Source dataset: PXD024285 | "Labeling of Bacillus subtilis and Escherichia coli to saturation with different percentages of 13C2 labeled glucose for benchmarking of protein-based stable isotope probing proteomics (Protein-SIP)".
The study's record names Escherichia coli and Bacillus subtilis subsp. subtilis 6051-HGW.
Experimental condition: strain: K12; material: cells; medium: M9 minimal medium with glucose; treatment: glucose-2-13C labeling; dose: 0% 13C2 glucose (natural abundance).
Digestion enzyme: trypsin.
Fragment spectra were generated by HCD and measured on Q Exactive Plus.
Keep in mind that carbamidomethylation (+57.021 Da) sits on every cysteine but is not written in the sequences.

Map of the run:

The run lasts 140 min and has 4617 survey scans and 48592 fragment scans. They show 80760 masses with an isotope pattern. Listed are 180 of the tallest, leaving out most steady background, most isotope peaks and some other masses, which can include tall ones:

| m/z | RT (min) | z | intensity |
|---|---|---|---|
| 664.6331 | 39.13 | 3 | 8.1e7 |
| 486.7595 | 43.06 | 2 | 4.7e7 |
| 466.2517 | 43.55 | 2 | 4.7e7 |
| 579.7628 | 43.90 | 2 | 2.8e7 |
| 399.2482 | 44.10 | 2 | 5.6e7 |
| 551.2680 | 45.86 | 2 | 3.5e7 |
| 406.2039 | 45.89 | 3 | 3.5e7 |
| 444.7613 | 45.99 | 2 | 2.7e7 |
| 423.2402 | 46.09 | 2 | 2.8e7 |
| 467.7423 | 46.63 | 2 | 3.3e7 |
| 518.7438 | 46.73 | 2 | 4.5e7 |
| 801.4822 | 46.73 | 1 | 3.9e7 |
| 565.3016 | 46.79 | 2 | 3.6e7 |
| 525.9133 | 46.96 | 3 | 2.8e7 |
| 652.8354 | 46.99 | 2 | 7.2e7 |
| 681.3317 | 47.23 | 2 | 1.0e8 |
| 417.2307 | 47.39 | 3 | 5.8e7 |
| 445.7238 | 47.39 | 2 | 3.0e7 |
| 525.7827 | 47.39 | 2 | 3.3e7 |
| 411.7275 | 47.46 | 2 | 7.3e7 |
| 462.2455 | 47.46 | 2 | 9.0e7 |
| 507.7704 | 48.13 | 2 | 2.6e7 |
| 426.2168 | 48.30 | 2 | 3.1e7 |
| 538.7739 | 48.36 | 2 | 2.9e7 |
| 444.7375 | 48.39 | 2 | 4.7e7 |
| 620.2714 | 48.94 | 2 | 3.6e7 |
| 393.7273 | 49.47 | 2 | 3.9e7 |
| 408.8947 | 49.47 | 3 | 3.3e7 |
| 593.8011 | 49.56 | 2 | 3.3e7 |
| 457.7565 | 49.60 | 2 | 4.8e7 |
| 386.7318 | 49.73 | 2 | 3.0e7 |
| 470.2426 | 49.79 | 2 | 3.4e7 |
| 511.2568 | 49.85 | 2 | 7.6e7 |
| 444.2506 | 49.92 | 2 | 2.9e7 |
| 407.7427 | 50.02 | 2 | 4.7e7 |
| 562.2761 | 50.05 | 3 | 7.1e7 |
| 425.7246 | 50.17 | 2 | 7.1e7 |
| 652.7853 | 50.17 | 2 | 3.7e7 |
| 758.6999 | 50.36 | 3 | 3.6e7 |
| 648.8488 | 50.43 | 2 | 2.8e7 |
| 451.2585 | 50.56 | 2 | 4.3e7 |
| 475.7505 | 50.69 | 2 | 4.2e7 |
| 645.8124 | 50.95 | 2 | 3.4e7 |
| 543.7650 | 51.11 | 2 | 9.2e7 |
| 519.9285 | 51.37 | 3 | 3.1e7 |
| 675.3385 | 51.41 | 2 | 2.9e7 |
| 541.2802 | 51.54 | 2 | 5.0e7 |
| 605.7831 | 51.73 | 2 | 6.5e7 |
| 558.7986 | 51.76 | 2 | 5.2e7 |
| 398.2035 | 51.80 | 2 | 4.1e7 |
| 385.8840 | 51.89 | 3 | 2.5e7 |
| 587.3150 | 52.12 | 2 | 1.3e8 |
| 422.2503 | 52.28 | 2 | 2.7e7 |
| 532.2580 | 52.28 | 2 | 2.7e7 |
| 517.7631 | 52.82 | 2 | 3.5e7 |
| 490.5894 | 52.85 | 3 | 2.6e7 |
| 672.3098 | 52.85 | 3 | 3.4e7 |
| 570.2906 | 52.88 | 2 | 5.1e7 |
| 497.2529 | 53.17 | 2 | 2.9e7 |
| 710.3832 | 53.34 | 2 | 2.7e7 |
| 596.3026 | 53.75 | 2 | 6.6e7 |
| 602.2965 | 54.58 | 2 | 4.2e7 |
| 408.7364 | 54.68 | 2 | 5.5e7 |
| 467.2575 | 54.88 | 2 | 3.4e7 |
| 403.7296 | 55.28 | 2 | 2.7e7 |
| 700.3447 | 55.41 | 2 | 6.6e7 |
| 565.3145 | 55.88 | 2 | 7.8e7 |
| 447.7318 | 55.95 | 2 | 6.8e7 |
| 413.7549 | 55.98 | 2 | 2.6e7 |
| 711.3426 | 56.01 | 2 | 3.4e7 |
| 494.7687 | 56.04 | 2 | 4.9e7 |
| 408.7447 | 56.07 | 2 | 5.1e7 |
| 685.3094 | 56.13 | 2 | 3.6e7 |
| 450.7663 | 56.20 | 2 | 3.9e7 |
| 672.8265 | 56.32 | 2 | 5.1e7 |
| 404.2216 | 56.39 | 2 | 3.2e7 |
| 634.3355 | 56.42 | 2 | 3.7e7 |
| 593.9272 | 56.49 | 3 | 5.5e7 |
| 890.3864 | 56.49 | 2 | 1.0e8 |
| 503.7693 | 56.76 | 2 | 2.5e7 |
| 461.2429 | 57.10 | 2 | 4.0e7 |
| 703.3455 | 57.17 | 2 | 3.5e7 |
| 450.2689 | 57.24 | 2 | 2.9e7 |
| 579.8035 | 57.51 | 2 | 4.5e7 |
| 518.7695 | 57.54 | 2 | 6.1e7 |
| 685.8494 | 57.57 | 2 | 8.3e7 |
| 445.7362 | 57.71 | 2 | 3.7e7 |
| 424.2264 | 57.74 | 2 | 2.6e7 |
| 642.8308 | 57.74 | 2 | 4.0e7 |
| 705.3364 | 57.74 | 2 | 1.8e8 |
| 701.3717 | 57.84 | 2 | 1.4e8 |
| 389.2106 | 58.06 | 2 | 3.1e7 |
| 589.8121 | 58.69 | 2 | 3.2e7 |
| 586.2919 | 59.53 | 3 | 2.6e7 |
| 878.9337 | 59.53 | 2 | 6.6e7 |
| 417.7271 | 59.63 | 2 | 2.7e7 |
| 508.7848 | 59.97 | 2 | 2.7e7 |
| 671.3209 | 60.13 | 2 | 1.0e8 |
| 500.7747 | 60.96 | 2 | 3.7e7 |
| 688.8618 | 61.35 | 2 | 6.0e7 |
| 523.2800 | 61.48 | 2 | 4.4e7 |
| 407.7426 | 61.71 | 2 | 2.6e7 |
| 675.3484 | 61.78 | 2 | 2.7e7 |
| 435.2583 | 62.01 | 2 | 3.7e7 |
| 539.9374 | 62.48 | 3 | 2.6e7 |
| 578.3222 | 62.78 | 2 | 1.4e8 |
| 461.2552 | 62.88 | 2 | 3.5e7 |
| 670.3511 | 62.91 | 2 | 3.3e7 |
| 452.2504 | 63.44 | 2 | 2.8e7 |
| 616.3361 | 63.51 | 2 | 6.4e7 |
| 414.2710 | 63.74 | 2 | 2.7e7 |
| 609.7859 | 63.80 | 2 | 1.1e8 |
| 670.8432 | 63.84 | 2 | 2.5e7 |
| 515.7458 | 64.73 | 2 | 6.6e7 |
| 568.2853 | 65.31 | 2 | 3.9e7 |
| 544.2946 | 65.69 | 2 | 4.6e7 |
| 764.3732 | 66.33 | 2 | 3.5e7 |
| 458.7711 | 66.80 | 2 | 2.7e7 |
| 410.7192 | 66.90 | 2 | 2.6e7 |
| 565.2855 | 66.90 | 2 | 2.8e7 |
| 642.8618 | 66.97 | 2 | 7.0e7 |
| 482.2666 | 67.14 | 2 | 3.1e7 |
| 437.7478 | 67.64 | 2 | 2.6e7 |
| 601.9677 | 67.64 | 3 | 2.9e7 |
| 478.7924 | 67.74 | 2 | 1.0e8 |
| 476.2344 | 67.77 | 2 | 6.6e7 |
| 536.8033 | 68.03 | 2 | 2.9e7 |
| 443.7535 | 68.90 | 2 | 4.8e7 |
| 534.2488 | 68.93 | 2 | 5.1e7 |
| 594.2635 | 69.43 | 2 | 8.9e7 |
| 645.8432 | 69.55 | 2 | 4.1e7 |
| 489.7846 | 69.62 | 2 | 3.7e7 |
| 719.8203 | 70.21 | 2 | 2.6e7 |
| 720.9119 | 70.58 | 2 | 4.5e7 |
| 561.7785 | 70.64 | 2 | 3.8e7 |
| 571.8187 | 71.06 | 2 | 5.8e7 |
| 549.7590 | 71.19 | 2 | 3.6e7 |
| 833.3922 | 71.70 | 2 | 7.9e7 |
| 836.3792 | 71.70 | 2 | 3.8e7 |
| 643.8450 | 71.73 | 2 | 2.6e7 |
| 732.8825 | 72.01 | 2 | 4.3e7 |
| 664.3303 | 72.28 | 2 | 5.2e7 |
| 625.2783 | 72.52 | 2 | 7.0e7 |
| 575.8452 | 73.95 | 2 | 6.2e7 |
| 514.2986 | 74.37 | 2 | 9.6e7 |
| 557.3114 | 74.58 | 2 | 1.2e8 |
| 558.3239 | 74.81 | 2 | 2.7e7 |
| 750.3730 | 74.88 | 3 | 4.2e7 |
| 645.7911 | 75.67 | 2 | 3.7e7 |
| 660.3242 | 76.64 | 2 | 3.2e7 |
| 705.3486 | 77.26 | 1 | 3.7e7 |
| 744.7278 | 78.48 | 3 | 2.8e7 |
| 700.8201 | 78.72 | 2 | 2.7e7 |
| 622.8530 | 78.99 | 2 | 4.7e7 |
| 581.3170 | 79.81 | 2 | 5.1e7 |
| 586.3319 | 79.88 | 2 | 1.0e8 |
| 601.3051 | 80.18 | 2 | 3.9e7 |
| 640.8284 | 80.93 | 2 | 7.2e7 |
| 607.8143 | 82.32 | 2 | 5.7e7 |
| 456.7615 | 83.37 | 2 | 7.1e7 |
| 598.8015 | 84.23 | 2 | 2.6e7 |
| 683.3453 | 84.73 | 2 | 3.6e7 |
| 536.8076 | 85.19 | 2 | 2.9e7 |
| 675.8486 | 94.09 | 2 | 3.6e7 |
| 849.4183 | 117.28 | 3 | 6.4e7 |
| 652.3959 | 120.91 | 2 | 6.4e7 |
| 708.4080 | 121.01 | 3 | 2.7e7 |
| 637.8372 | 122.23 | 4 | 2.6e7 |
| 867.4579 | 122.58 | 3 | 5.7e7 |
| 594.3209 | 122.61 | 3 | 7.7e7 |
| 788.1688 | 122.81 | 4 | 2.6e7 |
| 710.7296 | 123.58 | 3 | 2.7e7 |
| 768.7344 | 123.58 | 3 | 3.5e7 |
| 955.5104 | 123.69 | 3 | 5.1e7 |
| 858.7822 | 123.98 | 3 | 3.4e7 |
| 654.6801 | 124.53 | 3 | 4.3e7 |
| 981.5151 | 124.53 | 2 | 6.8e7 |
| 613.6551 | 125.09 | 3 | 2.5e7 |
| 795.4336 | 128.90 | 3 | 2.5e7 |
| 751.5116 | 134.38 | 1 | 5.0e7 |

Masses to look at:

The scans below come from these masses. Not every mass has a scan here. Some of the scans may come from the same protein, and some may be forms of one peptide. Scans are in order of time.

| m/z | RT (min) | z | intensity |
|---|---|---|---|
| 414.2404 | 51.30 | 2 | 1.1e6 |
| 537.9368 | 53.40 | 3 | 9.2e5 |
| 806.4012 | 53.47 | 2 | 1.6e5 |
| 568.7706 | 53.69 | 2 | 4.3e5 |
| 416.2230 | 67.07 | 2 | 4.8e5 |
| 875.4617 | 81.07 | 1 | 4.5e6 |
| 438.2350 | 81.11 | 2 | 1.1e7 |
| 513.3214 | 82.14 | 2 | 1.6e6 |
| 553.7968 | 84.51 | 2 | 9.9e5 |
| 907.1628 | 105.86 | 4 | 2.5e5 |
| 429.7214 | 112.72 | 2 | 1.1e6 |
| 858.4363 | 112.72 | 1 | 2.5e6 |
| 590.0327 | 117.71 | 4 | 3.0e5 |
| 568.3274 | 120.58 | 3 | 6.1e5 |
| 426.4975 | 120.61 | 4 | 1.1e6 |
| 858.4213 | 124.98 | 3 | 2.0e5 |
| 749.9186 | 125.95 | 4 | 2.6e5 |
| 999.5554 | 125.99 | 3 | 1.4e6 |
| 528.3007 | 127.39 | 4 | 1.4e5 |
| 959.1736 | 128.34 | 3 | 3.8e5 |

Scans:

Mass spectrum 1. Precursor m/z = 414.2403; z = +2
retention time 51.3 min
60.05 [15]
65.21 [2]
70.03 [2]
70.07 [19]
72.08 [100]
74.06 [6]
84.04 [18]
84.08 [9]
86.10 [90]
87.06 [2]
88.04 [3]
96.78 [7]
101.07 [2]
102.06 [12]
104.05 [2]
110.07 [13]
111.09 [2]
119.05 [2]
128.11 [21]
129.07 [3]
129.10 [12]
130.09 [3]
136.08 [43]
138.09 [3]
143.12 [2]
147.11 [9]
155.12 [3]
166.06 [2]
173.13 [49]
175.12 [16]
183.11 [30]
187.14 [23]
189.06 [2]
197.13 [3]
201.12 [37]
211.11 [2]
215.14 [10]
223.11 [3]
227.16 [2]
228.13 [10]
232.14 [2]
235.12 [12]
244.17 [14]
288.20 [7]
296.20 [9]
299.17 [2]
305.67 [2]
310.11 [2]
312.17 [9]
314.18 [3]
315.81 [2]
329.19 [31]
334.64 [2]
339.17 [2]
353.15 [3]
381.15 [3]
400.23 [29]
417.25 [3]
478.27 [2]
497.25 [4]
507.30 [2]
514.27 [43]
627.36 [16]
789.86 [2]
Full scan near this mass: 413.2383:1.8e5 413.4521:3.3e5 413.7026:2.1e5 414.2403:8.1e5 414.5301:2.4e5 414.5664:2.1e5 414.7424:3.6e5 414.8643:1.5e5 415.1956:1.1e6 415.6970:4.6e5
Leading candidate: VTLNAPGR, probability 0.99
Protein: UDP-N-acetylmuramate--L-alanine ligase (murC, P65471)
Annotation:
60.05 [15] (n/a)
65.21 [2] (n/a)
70.03 [2] (n/a)
70.07 [19] (immonium P)
72.08 [100] (immonium V)
74.06 [6] (immonium T)
84.04 [18] (n/a)
84.08 [9] (n/a)
86.10 [90] (immonium L/I)
87.06 [2] (immonium N)
88.04 [3] (n/a)
96.78 [7] (n/a)
101.07 [2] (n/a)
102.06 [12] (n/a)
104.05 [2] (n/a)
110.07 [13] (n/a)
111.09 [2] (n/a)
119.05 [2] (n/a)
128.11 [21] (n/a)
129.07 [3] (n/a)
129.10 [12] (n/a)
130.09 [3] (n/a)
136.08 [43] (n/a)
138.09 [3] (n/a)
143.12 [2] (n/a)
147.11 [9] (n/a)
155.12 [3] (n/a)
166.06 [2] (n/a)
173.13 [49] (a2)
175.12 [16] (y1)
183.11 [30] (b2-H2O)
187.14 [23] (TL-CO internal)
189.06 [2] (n/a)
197.13 [3] (TL-H2O internal)
201.12 [37] (b2)
211.11 [2] (n/a)
215.14 [10] (TL internal)
223.11 [3] (n/a)
227.16 [2] (n/a)
228.13 [10] (LN internal)
232.14 [2] (y2)
235.12 [12] (n/a)
244.17 [14] (n/a)
288.20 [7] (n/a)
296.20 [9] (b3-H2O)
299.17 [2] (LNA internal)
305.67 [2] (y6-NH3^2+)
310.11 [2] (n/a)
312.17 [9] (y3-NH3)
314.18 [3] (y6^2+)
315.81 [2] (n/a)
329.19 [31] (y3)
334.64 [2] (n/a)
339.17 [2] (n/a)
353.15 [3] (n/a)
381.15 [3] (n/a)
400.23 [29] (y4)
417.25 [3] (n/a)
478.27 [2] (n/a)
497.25 [4] (y5-NH3)
507.30 [2] (n/a)
514.27 [43] (y5)
627.36 [16] (y6)
789.86 [2] (n/a)

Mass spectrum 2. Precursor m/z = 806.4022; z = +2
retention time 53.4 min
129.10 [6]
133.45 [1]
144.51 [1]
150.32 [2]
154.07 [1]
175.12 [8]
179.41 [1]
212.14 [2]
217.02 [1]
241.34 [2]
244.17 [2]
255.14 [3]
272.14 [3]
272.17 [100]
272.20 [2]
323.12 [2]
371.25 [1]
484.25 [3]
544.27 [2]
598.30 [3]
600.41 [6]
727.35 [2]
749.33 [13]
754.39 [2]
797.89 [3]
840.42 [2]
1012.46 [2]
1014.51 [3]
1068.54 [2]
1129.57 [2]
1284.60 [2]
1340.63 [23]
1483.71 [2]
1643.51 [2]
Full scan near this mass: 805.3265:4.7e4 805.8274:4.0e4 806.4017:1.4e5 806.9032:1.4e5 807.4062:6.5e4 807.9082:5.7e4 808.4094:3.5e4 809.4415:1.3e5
Leading candidate: KAQTDEVLENPDPR, probability 0.99
Protein: N5-carboxyaminoimidazole ribonucleotide mutase (purE, P0AG19)
Annotation:
129.10 [6] (n/a)
133.45 [1] (n/a)
144.51 [1] (n/a)
150.32 [2] (n/a)
154.07 [1] (n/a)
175.12 [8] (y1)
179.41 [1] (n/a)
212.14 [2] (n/a)
217.02 [1] (n/a)
241.34 [2] (n/a)
244.17 [2] (n/a)
255.14 [3] (y2-NH3)
272.14 [3] (n/a)
272.17 [100] (y2)
272.20 [2] (n/a)
323.12 [2] (n/a)
371.25 [1] (n/a)
484.25 [3] (y4)
544.27 [2] (b5)
598.30 [3] (y5)
600.41 [6] (n/a)
727.35 [2] (y6)
749.33 [13] (n/a)
754.39 [2] (b7-H2O)
797.89 [3] (precursor-NH3^2+)
840.42 [2] (y7)
1012.46 [2] (n/a)
1014.51 [3] (b9)
1068.54 [2] (y9)
1129.57 [2] (n/a)
1284.60 [2] (y11)
1340.63 [23] (b12)
1483.71 [2] (y13)
1643.51 [2] (n/a)

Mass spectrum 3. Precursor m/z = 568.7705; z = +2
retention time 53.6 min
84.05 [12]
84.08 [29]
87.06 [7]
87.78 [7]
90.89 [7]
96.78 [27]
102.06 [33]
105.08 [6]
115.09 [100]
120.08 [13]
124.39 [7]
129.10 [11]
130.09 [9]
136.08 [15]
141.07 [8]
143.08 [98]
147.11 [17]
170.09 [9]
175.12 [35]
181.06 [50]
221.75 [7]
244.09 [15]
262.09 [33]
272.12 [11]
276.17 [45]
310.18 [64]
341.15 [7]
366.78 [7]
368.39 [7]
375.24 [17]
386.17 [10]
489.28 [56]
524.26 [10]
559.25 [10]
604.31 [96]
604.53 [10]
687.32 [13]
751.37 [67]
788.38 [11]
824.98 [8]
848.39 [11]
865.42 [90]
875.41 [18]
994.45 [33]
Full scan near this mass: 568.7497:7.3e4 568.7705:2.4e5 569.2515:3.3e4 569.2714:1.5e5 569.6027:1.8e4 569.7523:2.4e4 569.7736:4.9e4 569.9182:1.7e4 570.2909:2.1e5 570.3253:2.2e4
Leading candidate: AAENFDNVTR, probability 0.99
Protein: Protein AsmA (asmA, P28249)
Annotation:
84.05 [12] (immonium E-H2O)
84.08 [29] (n/a)
87.06 [7] (immonium N)
87.78 [7] (n/a)
90.89 [7] (n/a)
96.78 [27] (n/a)
102.06 [33] (immonium E)
105.08 [6] (n/a)
115.09 [100] (a2)
120.08 [13] (immonium F)
124.39 [7] (n/a)
129.10 [11] (n/a)
130.09 [9] (n/a)
136.08 [15] (n/a)
141.07 [8] (n/a)
143.08 [98] (b2)
147.11 [17] (n/a)
170.09 [9] (n/a)
175.12 [35] (y1)
181.06 [50] (n/a)
221.75 [7] (n/a)
244.09 [15] (EN internal)
262.09 [33] (n/a)
272.12 [11] (b3)
276.17 [45] (y2)
310.18 [64] (n/a)
341.15 [7] (n/a)
366.78 [7] (n/a)
368.39 [7] (n/a)
375.24 [17] (y3)
386.17 [10] (b4)
489.28 [56] (y4)
524.26 [10] (n/a)
559.25 [10] (n/a)
604.31 [96] (y5)
604.53 [10] (n/a)
687.32 [13] (n/a)
751.37 [67] (y6)
788.38 [11] (n/a)
824.98 [8] (n/a)
848.39 [11] (y7-NH3)
865.42 [90] (y7)
875.41 [18] (n/a)
994.45 [33] (y8)

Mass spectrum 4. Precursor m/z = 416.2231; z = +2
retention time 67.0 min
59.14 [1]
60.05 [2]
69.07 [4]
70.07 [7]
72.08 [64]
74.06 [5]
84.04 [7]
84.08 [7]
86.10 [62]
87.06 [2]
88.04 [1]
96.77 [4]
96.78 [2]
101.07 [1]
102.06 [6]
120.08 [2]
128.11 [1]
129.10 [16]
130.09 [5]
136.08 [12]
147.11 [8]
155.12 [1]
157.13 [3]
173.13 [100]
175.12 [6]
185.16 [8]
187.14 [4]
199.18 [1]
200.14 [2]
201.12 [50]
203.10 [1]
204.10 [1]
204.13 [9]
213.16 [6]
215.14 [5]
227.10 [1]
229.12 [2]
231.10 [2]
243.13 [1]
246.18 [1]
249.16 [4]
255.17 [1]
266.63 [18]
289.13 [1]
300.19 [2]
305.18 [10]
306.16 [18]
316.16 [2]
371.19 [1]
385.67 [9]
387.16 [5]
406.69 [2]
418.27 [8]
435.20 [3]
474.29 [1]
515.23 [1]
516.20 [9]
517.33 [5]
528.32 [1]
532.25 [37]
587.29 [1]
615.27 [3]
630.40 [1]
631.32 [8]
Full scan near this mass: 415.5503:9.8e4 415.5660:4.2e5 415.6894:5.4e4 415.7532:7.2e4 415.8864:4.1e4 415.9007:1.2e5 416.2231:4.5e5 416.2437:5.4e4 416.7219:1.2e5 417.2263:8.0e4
Leading candidate: SIVPEMR, probability 0.98
Protein: UDP-N-acetylmuramate--L-alanine ligase (murC, P65471)
Annotation:
59.14 [1] (n/a)
60.05 [2] (a1)
69.07 [4] (n/a)
70.07 [7] (immonium P)
72.08 [64] (immonium V)
74.06 [5] (n/a)
84.04 [7] (immonium E-H2O)
84.08 [7] (n/a)
86.10 [62] (immonium L/I)
87.06 [2] (n/a)
88.04 [1] (n/a)
96.77 [4] (n/a)
96.78 [2] (n/a)
101.07 [1] (n/a)
102.06 [6] (immonium E)
120.08 [2] (n/a)
128.11 [1] (n/a)
129.10 [16] (n/a)
130.09 [5] (n/a)
136.08 [12] (n/a)
147.11 [8] (n/a)
155.12 [1] (n/a)
157.13 [3] (n/a)
173.13 [100] (a2)
175.12 [6] (y1)
185.16 [8] (IV-CO internal)
187.14 [4] (n/a)
199.18 [1] (n/a)
200.14 [2] (n/a)
201.12 [50] (b2)
203.10 [1] (n/a)
204.10 [1] (n/a)
204.13 [9] (n/a)
213.16 [6] (IV internal)
215.14 [5] (n/a)
227.10 [1] (PE internal)
229.12 [2] (n/a)
231.10 [2] (n/a)
243.13 [1] (n/a)
246.18 [1] (n/a)
249.16 [4] (n/a)
255.17 [1] (n/a)
266.63 [18] (y4^2+)
289.13 [1] (y2-NH3)
300.19 [2] (b3)
305.18 [10] (n/a)
306.16 [18] (y2)
316.16 [2] (y5^2+)
371.19 [1] (n/a)
385.67 [9] (n/a)
387.16 [5] (n/a)
406.69 [2] (n/a)
418.27 [8] (n/a)
435.20 [3] (y3)
474.29 [1] (n/a)
515.23 [1] (y4-NH3)
516.20 [9] (n/a)
517.33 [5] (n/a)
528.32 [1] (n/a)
532.25 [37] (y4)
587.29 [1] (n/a)
615.27 [3] (n/a)
630.40 [1] (n/a)
631.32 [8] (y5)
Likely also present: RDDEVIVLTGK, charge 3, m/z 415.57; its peaks: y1 147.11, y2 204.13, y3 305.18, b3 387.16, y4 418.27, b4 516.20, y5 517.33, b5 615.27

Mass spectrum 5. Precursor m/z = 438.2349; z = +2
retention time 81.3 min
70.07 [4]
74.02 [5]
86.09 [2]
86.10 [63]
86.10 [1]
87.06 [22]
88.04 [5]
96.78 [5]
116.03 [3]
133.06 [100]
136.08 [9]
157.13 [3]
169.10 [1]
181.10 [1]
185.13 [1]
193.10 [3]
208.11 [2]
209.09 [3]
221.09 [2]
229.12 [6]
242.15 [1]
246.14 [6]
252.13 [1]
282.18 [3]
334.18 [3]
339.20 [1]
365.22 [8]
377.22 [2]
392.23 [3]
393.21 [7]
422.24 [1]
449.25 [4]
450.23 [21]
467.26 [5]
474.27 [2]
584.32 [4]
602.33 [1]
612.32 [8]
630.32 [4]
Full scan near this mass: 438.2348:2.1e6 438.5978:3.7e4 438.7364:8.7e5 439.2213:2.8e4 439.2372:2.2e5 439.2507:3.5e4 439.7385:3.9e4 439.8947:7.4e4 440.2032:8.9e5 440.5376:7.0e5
Leading candidate: QPALGYLN, probability 0.90
Protein: Small ribosomal subunit protein uS7 (rpsG, P02359)
Annotation:
70.07 [4] (immonium P)
74.02 [5] (n/a)
86.09 [2] (n/a)
86.10 [63] (immonium L/I)
86.10 [1] (n/a)
87.06 [22] (immonium N)
88.04 [5] (n/a)
96.78 [5] (n/a)
116.03 [3] (y1-NH3)
133.06 [100] (y1)
136.08 [9] (immonium Y)
157.13 [3] (AL-CO internal)
169.10 [1] (PA internal)
181.10 [1] (n/a)
185.13 [1] (AL internal)
193.10 [3] (GY-CO internal)
208.11 [2] (b2-H2O)
209.09 [3] (b2-NH3)
221.09 [2] (GY internal)
229.12 [6] (y2-NH3)
242.15 [1] (ALG internal)
246.14 [6] (y2)
252.13 [1] (n/a)
282.18 [3] (PAL internal)
334.18 [3] (LGY internal)
339.20 [1] (PALG internal)
365.22 [8] (n/a)
377.22 [2] (n/a)
392.23 [3] (b4-H2O)
393.21 [7] (b4-NH3)
422.24 [1] (n/a)
449.25 [4] (b5-H2O)
450.23 [21] (b5-NH3)
467.26 [5] (b5)
474.27 [2] (n/a)
584.32 [4] (n/a)
602.33 [1] (a6)
612.32 [8] (b6-H2O)
630.32 [4] (b6)

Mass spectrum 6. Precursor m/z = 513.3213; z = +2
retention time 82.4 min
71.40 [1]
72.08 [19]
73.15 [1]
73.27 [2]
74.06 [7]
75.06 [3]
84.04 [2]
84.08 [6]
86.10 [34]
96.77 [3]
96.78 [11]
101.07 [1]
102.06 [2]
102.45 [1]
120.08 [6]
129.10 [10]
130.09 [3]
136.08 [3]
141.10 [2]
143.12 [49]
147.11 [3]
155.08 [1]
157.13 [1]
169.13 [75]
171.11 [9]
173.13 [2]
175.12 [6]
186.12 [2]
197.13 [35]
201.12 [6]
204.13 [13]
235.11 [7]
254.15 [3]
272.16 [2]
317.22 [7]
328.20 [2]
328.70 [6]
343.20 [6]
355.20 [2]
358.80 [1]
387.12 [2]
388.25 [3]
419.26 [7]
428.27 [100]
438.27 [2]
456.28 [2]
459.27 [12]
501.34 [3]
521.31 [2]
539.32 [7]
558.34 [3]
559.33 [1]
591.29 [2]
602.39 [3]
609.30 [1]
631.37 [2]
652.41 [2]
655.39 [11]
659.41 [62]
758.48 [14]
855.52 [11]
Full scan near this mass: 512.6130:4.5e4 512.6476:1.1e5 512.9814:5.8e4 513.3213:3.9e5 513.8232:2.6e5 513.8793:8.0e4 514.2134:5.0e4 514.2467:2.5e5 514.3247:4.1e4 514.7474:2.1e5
Leading candidate: GIPVGTLAIGK, probability 0.99
Protein: N5-carboxyaminoimidazole ribonucleotide mutase (purE, P0AG19)
Annotation:
71.40 [1] (n/a)
72.08 [19] (immonium V)
73.15 [1] (n/a)
73.27 [2] (n/a)
74.06 [7] (immonium T)
75.06 [3] (n/a)
84.04 [2] (n/a)
84.08 [6] (immonium K-NH3)
86.10 [34] (immonium L/I)
96.77 [3] (n/a)
96.78 [11] (n/a)
101.07 [1] (n/a)
102.06 [2] (n/a)
102.45 [1] (n/a)
120.08 [6] (n/a)
129.10 [10] (y1-H2O)
130.09 [3] (y1-NH3)
136.08 [3] (n/a)
141.10 [2] (n/a)
143.12 [49] (a2)
147.11 [3] (y1)
155.08 [1] (n/a)
157.13 [1] (n/a)
169.13 [75] (PV-CO internal)
171.11 [9] (b2)
173.13 [2] (n/a)
175.12 [6] (n/a)
186.12 [2] (y2-H2O)
197.13 [35] (PV internal)
201.12 [6] (n/a)
204.13 [13] (y2)
235.11 [7] (n/a)
254.15 [3] (PVG internal)
272.16 [2] (GTL internal)
317.22 [7] (y3)
328.20 [2] (n/a)
328.70 [6] (n/a)
343.20 [6] (GTLA internal)
355.20 [2] (PVGT internal)
358.80 [1] (n/a)
387.12 [2] (n/a)
388.25 [3] (y4)
419.26 [7] (y9-H2O^2+)
428.27 [100] (y9^2+)
438.27 [2] (n/a)
456.28 [2] (n/a)
459.27 [12] (n/a)
501.34 [3] (y5)
521.31 [2] (n/a)
539.32 [7] (PVGTLA internal)
558.34 [3] (n/a)
559.33 [1] (n/a)
591.29 [2] (n/a)
602.39 [3] (y6)
609.30 [1] (n/a)
631.37 [2] (n/a)
652.41 [2] (n/a)
655.39 [11] (n/a)
659.41 [62] (y7)
758.48 [14] (y8)
855.52 [11] (y9)

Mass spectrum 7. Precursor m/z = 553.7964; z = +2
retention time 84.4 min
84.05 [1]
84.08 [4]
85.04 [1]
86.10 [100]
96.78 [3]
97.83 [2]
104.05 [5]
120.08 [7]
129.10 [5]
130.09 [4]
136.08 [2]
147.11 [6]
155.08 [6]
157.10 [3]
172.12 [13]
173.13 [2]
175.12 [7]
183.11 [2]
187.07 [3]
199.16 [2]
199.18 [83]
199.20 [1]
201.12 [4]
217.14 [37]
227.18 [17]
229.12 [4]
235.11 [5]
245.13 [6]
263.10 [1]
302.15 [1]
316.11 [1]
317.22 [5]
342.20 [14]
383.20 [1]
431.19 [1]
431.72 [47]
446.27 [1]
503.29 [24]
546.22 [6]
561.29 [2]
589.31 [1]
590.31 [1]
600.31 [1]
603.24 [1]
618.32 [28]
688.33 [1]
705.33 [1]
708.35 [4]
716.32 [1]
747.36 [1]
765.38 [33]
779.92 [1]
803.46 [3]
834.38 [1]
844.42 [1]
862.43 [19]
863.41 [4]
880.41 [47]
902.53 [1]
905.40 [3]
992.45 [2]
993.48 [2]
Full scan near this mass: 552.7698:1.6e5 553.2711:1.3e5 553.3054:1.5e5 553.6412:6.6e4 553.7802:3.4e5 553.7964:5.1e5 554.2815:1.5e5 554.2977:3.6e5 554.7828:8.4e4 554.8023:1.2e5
Leading candidate: LIDFN(deam)GGTLR, probability 0.99
Protein: Cytosol non-specific dipeptidase (pepD, P15288)
Annotation:
84.05 [1] (n/a)
84.08 [4] (n/a)
85.04 [1] (n/a)
86.10 [100] (immonium L/I)
96.78 [3] (n/a)
97.83 [2] (n/a)
104.05 [5] (n/a)
120.08 [7] (immonium F)
129.10 [5] (n/a)
130.09 [4] (n/a)
136.08 [2] (n/a)
147.11 [6] (n/a)
155.08 [6] (n/a)
157.10 [3] (n/a)
172.12 [13] (n/a)
173.13 [2] (n/a)
175.12 [7] (y1)
183.11 [2] (n/a)
187.07 [3] (n/a)
199.16 [2] (n/a)
199.18 [83] (a2)
199.20 [1] (n/a)
201.12 [4] (ID-CO internal)
217.14 [37] (n/a)
227.18 [17] (b2)
229.12 [4] (ID internal)
235.11 [5] (DF-CO internal)
245.13 [6] (n/a)
263.10 [1] (DF internal)
302.15 [1] (n/a)
316.11 [1] (n/a)
317.22 [5] (n/a)
342.20 [14] (b3)
383.20 [1] (y7^2+)
431.19 [1] (n/a)
431.72 [47] (n/a)
446.27 [1] (y4)
503.29 [24] (y5)
546.22 [6] (n/a)
561.29 [2] (n/a)
589.31 [1] (n/a)
590.31 [1] (n/a)
600.31 [1] (y6-H2O)
603.24 [1] (n/a)
618.32 [28] (y6)
688.33 [1] (n/a)
705.33 [1] (n/a)
708.35 [4] (n/a)
716.32 [1] (n/a)
747.36 [1] (n/a)
765.38 [33] (y7)
779.92 [1] (n/a)
803.46 [3] (n/a)
834.38 [1] (n/a)
844.42 [1] (n/a)
862.43 [19] (n/a)
863.41 [4] (n/a)
880.41 [47] (y8)
902.53 [1] (n/a)
905.40 [3] (n/a)
992.45 [2] (n/a)
993.48 [2] (n/a)

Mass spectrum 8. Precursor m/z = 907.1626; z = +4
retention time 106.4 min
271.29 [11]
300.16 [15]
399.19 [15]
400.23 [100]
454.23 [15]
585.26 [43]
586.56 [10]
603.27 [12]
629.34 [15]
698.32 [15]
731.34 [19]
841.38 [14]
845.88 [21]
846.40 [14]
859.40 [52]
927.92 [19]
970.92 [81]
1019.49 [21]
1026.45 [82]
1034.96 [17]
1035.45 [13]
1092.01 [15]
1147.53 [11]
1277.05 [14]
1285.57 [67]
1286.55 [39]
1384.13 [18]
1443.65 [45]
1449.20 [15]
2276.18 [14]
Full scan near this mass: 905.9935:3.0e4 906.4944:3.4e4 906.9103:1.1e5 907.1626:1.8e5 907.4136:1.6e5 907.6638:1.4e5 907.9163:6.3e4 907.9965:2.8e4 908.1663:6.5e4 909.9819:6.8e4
Leading candidate: no peptide assigned

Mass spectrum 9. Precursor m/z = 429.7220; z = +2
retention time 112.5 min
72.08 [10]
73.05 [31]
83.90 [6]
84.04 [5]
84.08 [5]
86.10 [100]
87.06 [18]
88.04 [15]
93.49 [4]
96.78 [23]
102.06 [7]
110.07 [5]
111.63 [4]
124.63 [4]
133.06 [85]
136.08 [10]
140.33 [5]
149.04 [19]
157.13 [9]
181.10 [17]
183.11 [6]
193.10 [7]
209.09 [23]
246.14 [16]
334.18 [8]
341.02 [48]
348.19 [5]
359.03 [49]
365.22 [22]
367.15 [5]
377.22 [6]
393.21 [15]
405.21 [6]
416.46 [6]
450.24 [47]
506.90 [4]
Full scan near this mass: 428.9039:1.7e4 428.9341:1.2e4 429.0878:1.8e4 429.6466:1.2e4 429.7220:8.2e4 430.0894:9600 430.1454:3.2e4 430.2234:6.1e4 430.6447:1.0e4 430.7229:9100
Compared with scan 5, the neutral mass is about 17.03 Da lighter. Recurring here: that scan's y1 and y2. Moved by the same mass: that scan's b5 to 450.24.
Leading candidate: (pyro)-QPALGYLN, probability 0.99
Protein: Small ribosomal subunit protein uS7 (rpsG, P02359)
Annotation:
72.08 [10] (n/a)
73.05 [31] (n/a)
83.90 [6] (n/a)
84.04 [5] (a1)
84.08 [5] (n/a)
86.10 [100] (immonium L/I)
87.06 [18] (immonium N)
88.04 [15] (n/a)
93.49 [4] (n/a)
96.78 [23] (n/a)
102.06 [7] (n/a)
110.07 [5] (n/a)
111.63 [4] (n/a)
124.63 [4] (n/a)
133.06 [85] (y1)
136.08 [10] (immonium Y)
140.33 [5] (n/a)
149.04 [19] (n/a)
157.13 [9] (n/a)
181.10 [17] (a2)
183.11 [6] (n/a)
193.10 [7] (n/a)
209.09 [23] (b2)
246.14 [16] (y2)
334.18 [8] (LGY internal)
341.02 [48] (n/a)
348.19 [5] (n/a)
359.03 [49] (n/a)
365.22 [22] (a4)
367.15 [5] (n/a)
377.22 [6] (n/a)
393.21 [15] (b4)
405.21 [6] (ALGY internal)
416.46 [6] (n/a)
450.24 [47] (b5)
506.90 [4] (n/a)

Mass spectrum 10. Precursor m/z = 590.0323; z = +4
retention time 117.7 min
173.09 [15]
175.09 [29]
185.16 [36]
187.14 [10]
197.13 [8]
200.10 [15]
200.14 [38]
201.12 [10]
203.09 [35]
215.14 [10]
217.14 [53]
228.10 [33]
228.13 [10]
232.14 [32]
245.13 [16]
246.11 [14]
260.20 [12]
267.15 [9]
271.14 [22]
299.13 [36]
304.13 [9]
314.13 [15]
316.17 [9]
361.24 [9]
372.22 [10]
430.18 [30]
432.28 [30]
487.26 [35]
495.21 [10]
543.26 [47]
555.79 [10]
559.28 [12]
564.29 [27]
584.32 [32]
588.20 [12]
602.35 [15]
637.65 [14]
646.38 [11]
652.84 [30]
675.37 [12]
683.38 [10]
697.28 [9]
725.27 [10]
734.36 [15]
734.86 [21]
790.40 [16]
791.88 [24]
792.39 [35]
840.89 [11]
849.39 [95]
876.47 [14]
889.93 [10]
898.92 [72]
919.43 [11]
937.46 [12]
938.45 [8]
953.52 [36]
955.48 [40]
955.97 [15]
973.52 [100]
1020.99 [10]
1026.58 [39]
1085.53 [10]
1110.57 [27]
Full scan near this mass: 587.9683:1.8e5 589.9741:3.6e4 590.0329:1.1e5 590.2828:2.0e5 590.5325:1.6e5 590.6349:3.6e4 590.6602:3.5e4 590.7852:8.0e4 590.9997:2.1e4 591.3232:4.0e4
Leading candidate: SGTAMLVDDYGHHPTEVDATIK, probability 0.99
Protein: UDP-N-acetylmuramate--L-alanine ligase (murC, P65471)
Annotation:
173.09 [15] (TA internal)
175.09 [29] (AM-CO internal)
185.16 [36] (n/a)
187.14 [10] (TI-CO internal)
197.13 [8] (TI-H2O internal)
200.10 [15] (n/a)
200.14 [38] (n/a)
201.12 [10] (n/a)
203.09 [35] (AM internal)
215.14 [10] (TI internal)
217.14 [53] (ML-CO internal)
228.10 [33] (b3-H2O)
228.13 [10] (n/a)
232.14 [32] (n/a)
245.13 [16] (ML internal)
246.11 [14] (b3)
260.20 [12] (y2)
267.15 [9] (n/a)
271.14 [22] (n/a)
299.13 [36] (b4-H2O)
304.13 [9] (TAM internal)
314.13 [15] (n/a)
316.17 [9] (AML internal)
361.24 [9] (y3)
372.22 [10] (n/a)
430.18 [30] (b5-H2O)
432.28 [30] (y4)
487.26 [35] (y9^2+)
495.21 [10] (YGHH internal)
543.26 [47] (b6-H2O)
555.79 [10] (y10^2+)
559.28 [12] (n/a)
564.29 [27] (n/a)
584.32 [32] (n/a)
588.20 [12] (n/a)
602.35 [15] (n/a)
637.65 [14] (n/a)
646.38 [11] (y6)
652.84 [30] (y12^2+)
675.37 [12] (n/a)
683.38 [10] (n/a)
697.28 [9] (n/a)
725.27 [10] (n/a)
734.36 [15] (y13^2+)
734.86 [21] (y13^2+ iso1)
790.40 [16] (n/a)
791.88 [24] (y14^2+)
792.39 [35] (y14^2+ iso1)
840.89 [11] (y15-NH3^2+)
849.39 [95] (y15^2+)
876.47 [14] (y8)
889.93 [10] (y16-H2O^2+)
898.92 [72] (y16^2+)
919.43 [11] (n/a)
937.46 [12] (n/a)
938.45 [8] (n/a)
953.52 [36] (n/a)
955.48 [40] (y17^2+)
955.97 [15] (n/a)
973.52 [100] (y9)
1020.99 [10] (y18^2+)
1026.58 [39] (n/a)
1085.53 [10] (n/a)
1110.57 [27] (y10)
Likely also present: KGNANVVFFDGITAGEK, charge 3, m/z 589.64; its peaks: b6 584.32, y7 675.37, b7 683.38, y8 790.40, y9 937.46

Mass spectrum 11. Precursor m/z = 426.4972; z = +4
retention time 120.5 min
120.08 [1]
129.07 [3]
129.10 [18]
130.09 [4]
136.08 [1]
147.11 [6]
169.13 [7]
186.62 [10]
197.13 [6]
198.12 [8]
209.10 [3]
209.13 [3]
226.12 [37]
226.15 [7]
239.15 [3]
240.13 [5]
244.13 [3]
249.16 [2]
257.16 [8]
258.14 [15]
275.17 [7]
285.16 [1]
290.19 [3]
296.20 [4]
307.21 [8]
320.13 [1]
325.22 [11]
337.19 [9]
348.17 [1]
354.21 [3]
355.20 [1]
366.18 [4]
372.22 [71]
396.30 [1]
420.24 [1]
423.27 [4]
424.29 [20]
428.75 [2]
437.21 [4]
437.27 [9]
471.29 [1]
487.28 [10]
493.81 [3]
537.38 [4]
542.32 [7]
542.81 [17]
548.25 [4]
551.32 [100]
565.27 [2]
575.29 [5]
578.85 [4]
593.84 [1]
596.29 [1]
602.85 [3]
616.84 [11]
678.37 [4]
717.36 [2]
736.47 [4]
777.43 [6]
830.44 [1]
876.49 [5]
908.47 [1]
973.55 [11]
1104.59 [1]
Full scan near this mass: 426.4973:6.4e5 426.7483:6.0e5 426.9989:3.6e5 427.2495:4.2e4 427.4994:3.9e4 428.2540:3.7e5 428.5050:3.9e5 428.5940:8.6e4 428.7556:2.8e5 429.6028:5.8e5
Leading candidate: KPVVLQAHLDMVPQK, probability 0.99
Protein: Cytosol non-specific dipeptidase (pepD, P15288)
Annotation:
120.08 [1] (n/a)
129.07 [3] (n/a)
129.10 [18] (y1-H2O)
130.09 [4] (y1-NH3)
136.08 [1] (n/a)
147.11 [6] (y1)
169.13 [7] (PV-CO internal)
186.62 [10] (y3^2+)
197.13 [6] (PV internal)
198.12 [8] (PQ-CO internal)
209.10 [3] (AH internal)
209.13 [3] (b2-NH3)
226.12 [37] (PQ internal)
226.15 [7] (b2)
239.15 [3] (n/a)
240.13 [5] (n/a)
244.13 [3] (n/a)
249.16 [2] (n/a)
257.16 [8] (y2-H2O)
258.14 [15] (y2-NH3)
275.17 [7] (y2)
285.16 [1] (n/a)
290.19 [3] (n/a)
296.20 [4] (PVV internal)
307.21 [8] (b3-H2O)
320.13 [1] (n/a)
325.22 [11] (b3)
337.19 [9] (n/a)
348.17 [1] (n/a)
354.21 [3] (y3-H2O)
355.20 [1] (y3-NH3)
366.18 [4] (HLD internal)
372.22 [71] (y3)
396.30 [1] (a4)
420.24 [1] (n/a)
423.27 [4] (n/a)
424.29 [20] (b4)
428.75 [2] (b8-NH3^2+)
437.21 [4] (AHLD internal)
437.27 [9] (b8^2+)
471.29 [1] (y4)
487.28 [10] (n/a)
493.81 [3] (b9^2+)
537.38 [4] (b5)
542.32 [7] (b10-H2O^2+)
542.81 [17] (b10-NH3^2+)
548.25 [4] (n/a)
551.32 [100] (b10^2+)
565.27 [2] (n/a)
575.29 [5] (y10-NH3^2+)
578.85 [4] (n/a)
593.84 [1] (n/a)
596.29 [1] (n/a)
602.85 [3] (n/a)
616.84 [11] (b11^2+)
678.37 [4] (n/a)
717.36 [2] (y6)
736.47 [4] (b7)
777.43 [6] (n/a)
830.44 [1] (y7)
876.49 [5] (n/a)
908.47 [1] (n/a)
973.55 [11] (n/a)
1104.59 [1] (n/a)

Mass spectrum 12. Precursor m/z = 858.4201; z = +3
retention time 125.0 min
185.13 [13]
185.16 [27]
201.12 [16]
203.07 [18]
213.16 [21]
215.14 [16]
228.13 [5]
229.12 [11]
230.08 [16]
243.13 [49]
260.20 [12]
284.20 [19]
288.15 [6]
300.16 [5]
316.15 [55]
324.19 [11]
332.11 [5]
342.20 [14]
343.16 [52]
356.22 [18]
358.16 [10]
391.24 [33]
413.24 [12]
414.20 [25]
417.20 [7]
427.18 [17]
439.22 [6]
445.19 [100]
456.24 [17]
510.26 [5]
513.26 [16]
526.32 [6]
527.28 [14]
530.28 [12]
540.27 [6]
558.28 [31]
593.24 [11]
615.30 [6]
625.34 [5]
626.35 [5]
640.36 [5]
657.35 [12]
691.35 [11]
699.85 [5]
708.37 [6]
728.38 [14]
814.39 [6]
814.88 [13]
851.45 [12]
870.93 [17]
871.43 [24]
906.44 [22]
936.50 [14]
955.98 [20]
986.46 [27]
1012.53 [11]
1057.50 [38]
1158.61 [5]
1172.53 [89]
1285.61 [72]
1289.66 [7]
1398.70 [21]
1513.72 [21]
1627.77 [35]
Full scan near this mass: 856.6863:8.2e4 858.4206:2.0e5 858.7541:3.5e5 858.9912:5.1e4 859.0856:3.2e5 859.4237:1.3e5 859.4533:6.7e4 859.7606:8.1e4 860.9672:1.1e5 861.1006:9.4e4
Leading candidate: no reliable match

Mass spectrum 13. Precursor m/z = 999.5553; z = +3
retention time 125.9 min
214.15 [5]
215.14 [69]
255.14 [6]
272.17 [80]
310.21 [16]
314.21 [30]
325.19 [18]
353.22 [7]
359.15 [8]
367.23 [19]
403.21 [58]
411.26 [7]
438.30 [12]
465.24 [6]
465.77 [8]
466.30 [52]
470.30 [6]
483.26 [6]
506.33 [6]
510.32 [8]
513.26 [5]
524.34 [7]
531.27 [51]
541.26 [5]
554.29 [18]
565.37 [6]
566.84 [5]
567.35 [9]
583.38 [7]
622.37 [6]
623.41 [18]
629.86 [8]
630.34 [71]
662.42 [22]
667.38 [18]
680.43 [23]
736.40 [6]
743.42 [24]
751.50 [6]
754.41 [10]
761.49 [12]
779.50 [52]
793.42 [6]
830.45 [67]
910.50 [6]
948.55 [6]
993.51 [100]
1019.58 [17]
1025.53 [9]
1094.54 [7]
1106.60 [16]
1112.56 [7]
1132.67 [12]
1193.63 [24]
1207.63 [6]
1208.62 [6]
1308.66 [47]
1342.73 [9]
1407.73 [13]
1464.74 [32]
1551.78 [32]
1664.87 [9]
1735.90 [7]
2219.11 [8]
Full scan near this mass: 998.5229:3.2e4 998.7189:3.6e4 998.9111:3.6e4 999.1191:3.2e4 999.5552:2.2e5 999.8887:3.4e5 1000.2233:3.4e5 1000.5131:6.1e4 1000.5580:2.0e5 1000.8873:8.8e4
Leading candidate: TLVPVLGVPVQSAALSGVDSLYSIVQMPR, probability 0.99
Protein: N5-carboxyaminoimidazole ribonucleotide mutase (purE, P0AG19)
Annotation:
214.15 [5] (n/a)
215.14 [69] (b2)
255.14 [6] (y2-NH3)
272.17 [80] (y2)
310.21 [16] (LVP internal)
314.21 [30] (b3)
325.19 [18] (PVQ internal)
353.22 [7] (GVPV internal)
359.15 [8] (SGVD internal)
367.23 [19] (PVLG internal)
403.21 [58] (y3)
411.26 [7] (b4)
438.30 [12] (n/a)
465.24 [6] (n/a)
465.77 [8] (n/a)
466.30 [52] (PVLGV internal)
470.30 [6] (n/a)
483.26 [6] (PVQSA internal)
506.33 [6] (n/a)
510.32 [8] (b5)
513.26 [5] (y4-H2O)
524.34 [7] (n/a)
531.27 [51] (y4)
541.26 [5] (n/a)
554.29 [18] (PVQSAA internal)
565.37 [6] (n/a)
566.84 [5] (n/a)
567.35 [9] (n/a)
583.38 [7] (n/a)
622.37 [6] (n/a)
623.41 [18] (b6)
629.86 [8] (n/a)
630.34 [71] (y5)
662.42 [22] (b7-H2O)
667.38 [18] (n/a)
680.43 [23] (b7)
736.40 [6] (n/a)
743.42 [24] (y6)
751.50 [6] (a8)
754.41 [10] (n/a)
761.49 [12] (b8-H2O)
779.50 [52] (b8)
793.42 [6] (n/a)
830.45 [67] (y7)
910.50 [6] (n/a)
948.55 [6] (n/a)
993.51 [100] (y8)
1019.58 [17] (n/a)
1025.53 [9] (n/a)
1094.54 [7] (n/a)
1106.60 [16] (y9)
1112.56 [7] (n/a)
1132.67 [12] (n/a)
1193.63 [24] (y10)
1207.63 [6] (n/a)
1208.62 [6] (n/a)
1308.66 [47] (y11)
1342.73 [9] (n/a)
1407.73 [13] (y12)
1464.74 [32] (y13)
1551.78 [32] (y14)
1664.87 [9] (y15)
1735.90 [7] (y16)
2219.11 [8] (n/a)

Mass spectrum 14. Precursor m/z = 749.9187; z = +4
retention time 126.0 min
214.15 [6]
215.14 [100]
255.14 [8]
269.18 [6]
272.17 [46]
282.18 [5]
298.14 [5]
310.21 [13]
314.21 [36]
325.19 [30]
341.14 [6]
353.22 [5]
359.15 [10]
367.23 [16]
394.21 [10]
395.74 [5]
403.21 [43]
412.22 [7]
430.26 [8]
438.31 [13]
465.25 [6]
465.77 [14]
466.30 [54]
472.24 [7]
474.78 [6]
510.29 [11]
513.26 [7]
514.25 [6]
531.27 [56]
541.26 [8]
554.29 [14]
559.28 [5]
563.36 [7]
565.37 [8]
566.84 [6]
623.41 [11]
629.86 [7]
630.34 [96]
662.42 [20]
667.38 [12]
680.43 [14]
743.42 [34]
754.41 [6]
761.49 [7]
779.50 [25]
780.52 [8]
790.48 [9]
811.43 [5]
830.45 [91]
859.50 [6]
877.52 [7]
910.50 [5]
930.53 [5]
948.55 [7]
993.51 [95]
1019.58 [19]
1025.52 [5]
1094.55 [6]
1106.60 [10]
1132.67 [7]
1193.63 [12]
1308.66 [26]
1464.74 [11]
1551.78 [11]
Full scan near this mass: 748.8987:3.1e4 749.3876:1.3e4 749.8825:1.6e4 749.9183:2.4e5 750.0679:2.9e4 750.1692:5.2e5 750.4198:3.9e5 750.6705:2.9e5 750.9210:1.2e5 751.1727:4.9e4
Same neutral mass as scan 13, in a different charge state and at about the same time. Recurring here: that scan's y6, y7, y8, y9, y10, y11, y13 and y14.
Leading candidate: TLVPVLGVPVQSAALSGVDSLYSIVQMPR, probability 0.99
Protein: N5-carboxyaminoimidazole ribonucleotide mutase (purE, P0AG19)
Annotation:
214.15 [6] (n/a)
215.14 [100] (b2)
255.14 [8] (y2-NH3)
269.18 [6] (n/a)
272.17 [46] (y2)
282.18 [5] (n/a)
298.14 [5] (n/a)
310.21 [13] (LVP internal)
314.21 [36] (b3)
325.19 [30] (PVQ internal)
341.14 [6] (n/a)
353.22 [5] (GVPV internal)
359.15 [10] (SGVD internal)
367.23 [16] (PVLG internal)
394.21 [10] (n/a)
395.74 [5] (n/a)
403.21 [43] (y3)
412.22 [7] (PVQS internal)
430.26 [8] (n/a)
438.31 [13] (n/a)
465.25 [6] (n/a)
465.77 [14] (n/a)
466.30 [54] (PVLGV internal)
472.24 [7] (n/a)
474.78 [6] (n/a)
510.29 [11] (n/a)
513.26 [7] (n/a)
514.25 [6] (y4-NH3)
531.27 [56] (y4)
541.26 [8] (n/a)
554.29 [14] (PVQSAA internal)
559.28 [5] (n/a)
563.36 [7] (PVLGVP internal)
565.37 [8] (n/a)
566.84 [6] (n/a)
623.41 [11] (b6)
629.86 [7] (n/a)
630.34 [96] (y5)
662.42 [20] (b7-H2O)
667.38 [12] (n/a)
680.43 [14] (b7)
743.42 [34] (y6)
754.41 [6] (n/a)
761.49 [7] (b8-H2O)
779.50 [25] (b8)
780.52 [8] (n/a)
790.48 [9] (n/a)
811.43 [5] (n/a)
830.45 [91] (y7)
859.50 [6] (n/a)
877.52 [7] (n/a)
910.50 [5] (n/a)
930.53 [5] (n/a)
948.55 [7] (n/a)
993.51 [95] (y8)
1019.58 [19] (n/a)
1025.52 [5] (n/a)
1094.55 [6] (n/a)
1106.60 [10] (y9)
1132.67 [7] (n/a)
1193.63 [12] (y10)
1308.66 [26] (y11)
1464.74 [11] (y13)
1551.78 [11] (y14)

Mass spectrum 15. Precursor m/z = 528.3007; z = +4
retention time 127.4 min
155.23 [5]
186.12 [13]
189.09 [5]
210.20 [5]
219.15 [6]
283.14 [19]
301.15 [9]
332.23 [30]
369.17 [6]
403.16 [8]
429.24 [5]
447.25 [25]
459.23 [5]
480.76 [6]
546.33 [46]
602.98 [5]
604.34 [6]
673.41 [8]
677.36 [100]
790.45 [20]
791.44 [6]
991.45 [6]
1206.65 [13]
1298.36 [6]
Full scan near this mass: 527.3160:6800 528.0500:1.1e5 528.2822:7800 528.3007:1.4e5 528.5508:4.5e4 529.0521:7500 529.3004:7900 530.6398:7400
Leading candidate: FGSELLAKFVNILMVDGKK picked at isotope +1, probability 0.90
Protein: Small ribosomal subunit protein uS7 (rpsG, P02359)
Annotation:
155.23 [5] (n/a)
186.12 [13] (GK internal)
189.09 [5] (n/a)
210.20 [5] (n/a)
219.15 [6] (n/a)
283.14 [19] (n/a)
301.15 [9] (DGK internal)
332.23 [30] (y3)
369.17 [6] (n/a)
403.16 [8] (b4-H2O)
429.24 [5] (y4-H2O)
447.25 [25] (y4)
459.23 [5] (n/a)
480.76 [6] (n/a)
546.33 [46] (y5)
602.98 [5] (n/a)
604.34 [6] (n/a)
673.41 [8] (n/a)
677.36 [100] (y6)
790.45 [20] (y7)
791.44 [6] (n/a)
991.45 [6] (n/a)
1206.65 [13] (b11)
1298.36 [6] (n/a)

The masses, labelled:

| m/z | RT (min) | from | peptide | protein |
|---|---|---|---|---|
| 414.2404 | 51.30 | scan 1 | VTLNAPGR | murC |
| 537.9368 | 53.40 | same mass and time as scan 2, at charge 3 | KAQTDEVLENPDPR | purE |
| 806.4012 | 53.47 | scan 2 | KAQTDEVLENPDPR | purE |
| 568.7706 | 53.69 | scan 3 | AAENFDNVTR | asmA |
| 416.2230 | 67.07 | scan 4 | SIVPEMR | murC |
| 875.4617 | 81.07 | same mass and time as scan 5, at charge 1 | QPALGYLN | rpsG |
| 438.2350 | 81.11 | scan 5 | QPALGYLN | rpsG |
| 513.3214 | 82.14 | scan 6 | GIPVGTLAIGK | purE |
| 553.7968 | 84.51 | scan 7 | LIDFN(deam)GGTLR | pepD |
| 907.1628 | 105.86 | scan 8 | unassigned | - |
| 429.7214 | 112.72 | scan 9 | (pyro)-QPALGYLN | rpsG |
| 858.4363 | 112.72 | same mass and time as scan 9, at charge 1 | (pyro)-QPALGYLN | rpsG |
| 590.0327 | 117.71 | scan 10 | SGTAMLVDDYGHHPTEVDATIK | murC |
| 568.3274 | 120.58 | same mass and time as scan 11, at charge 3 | KPVVLQAHLDMVPQK | pepD |
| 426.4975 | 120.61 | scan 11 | KPVVLQAHLDMVPQK | pepD |
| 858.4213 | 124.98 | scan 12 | unassigned | - |
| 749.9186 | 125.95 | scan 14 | TLVPVLGVPVQSAALSGVDSLYSIVQMPR | purE |
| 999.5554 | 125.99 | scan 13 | TLVPVLGVPVQSAALSGVDSLYSIVQMPR | purE |
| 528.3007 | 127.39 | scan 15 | FGSELLAKFVNILMVDGKK picked at isotope +1 | rpsG |
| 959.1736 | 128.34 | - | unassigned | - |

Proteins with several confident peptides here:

- Scans 1, 4 and 10: 3 peptides of UDP-N-acetylmuramate--L-alanine ligase (murC, P65471). These scans cover residues 11-17, 284-291 and 343-364 of its 491 residues.
- Scans 2, 6, 13 and 14: 3 peptides of N5-carboxyaminoimidazole ribonucleotide mutase (purE, P0AG19). These scans cover residues 84-123 and 153-166 of its 169 residues.
- Scans 5, 9 and 15: 2 peptides of Small ribosomal subunit protein uS7 (rpsG, P02359). These scans cover residues 18-36 and 172-179 of its 179 residues.
- Scans 7 and 11: 2 peptides of Cytosol non-specific dipeptidase (pepD, P15288). These scans cover residues 69-83 and 246-255 of its 485 residues.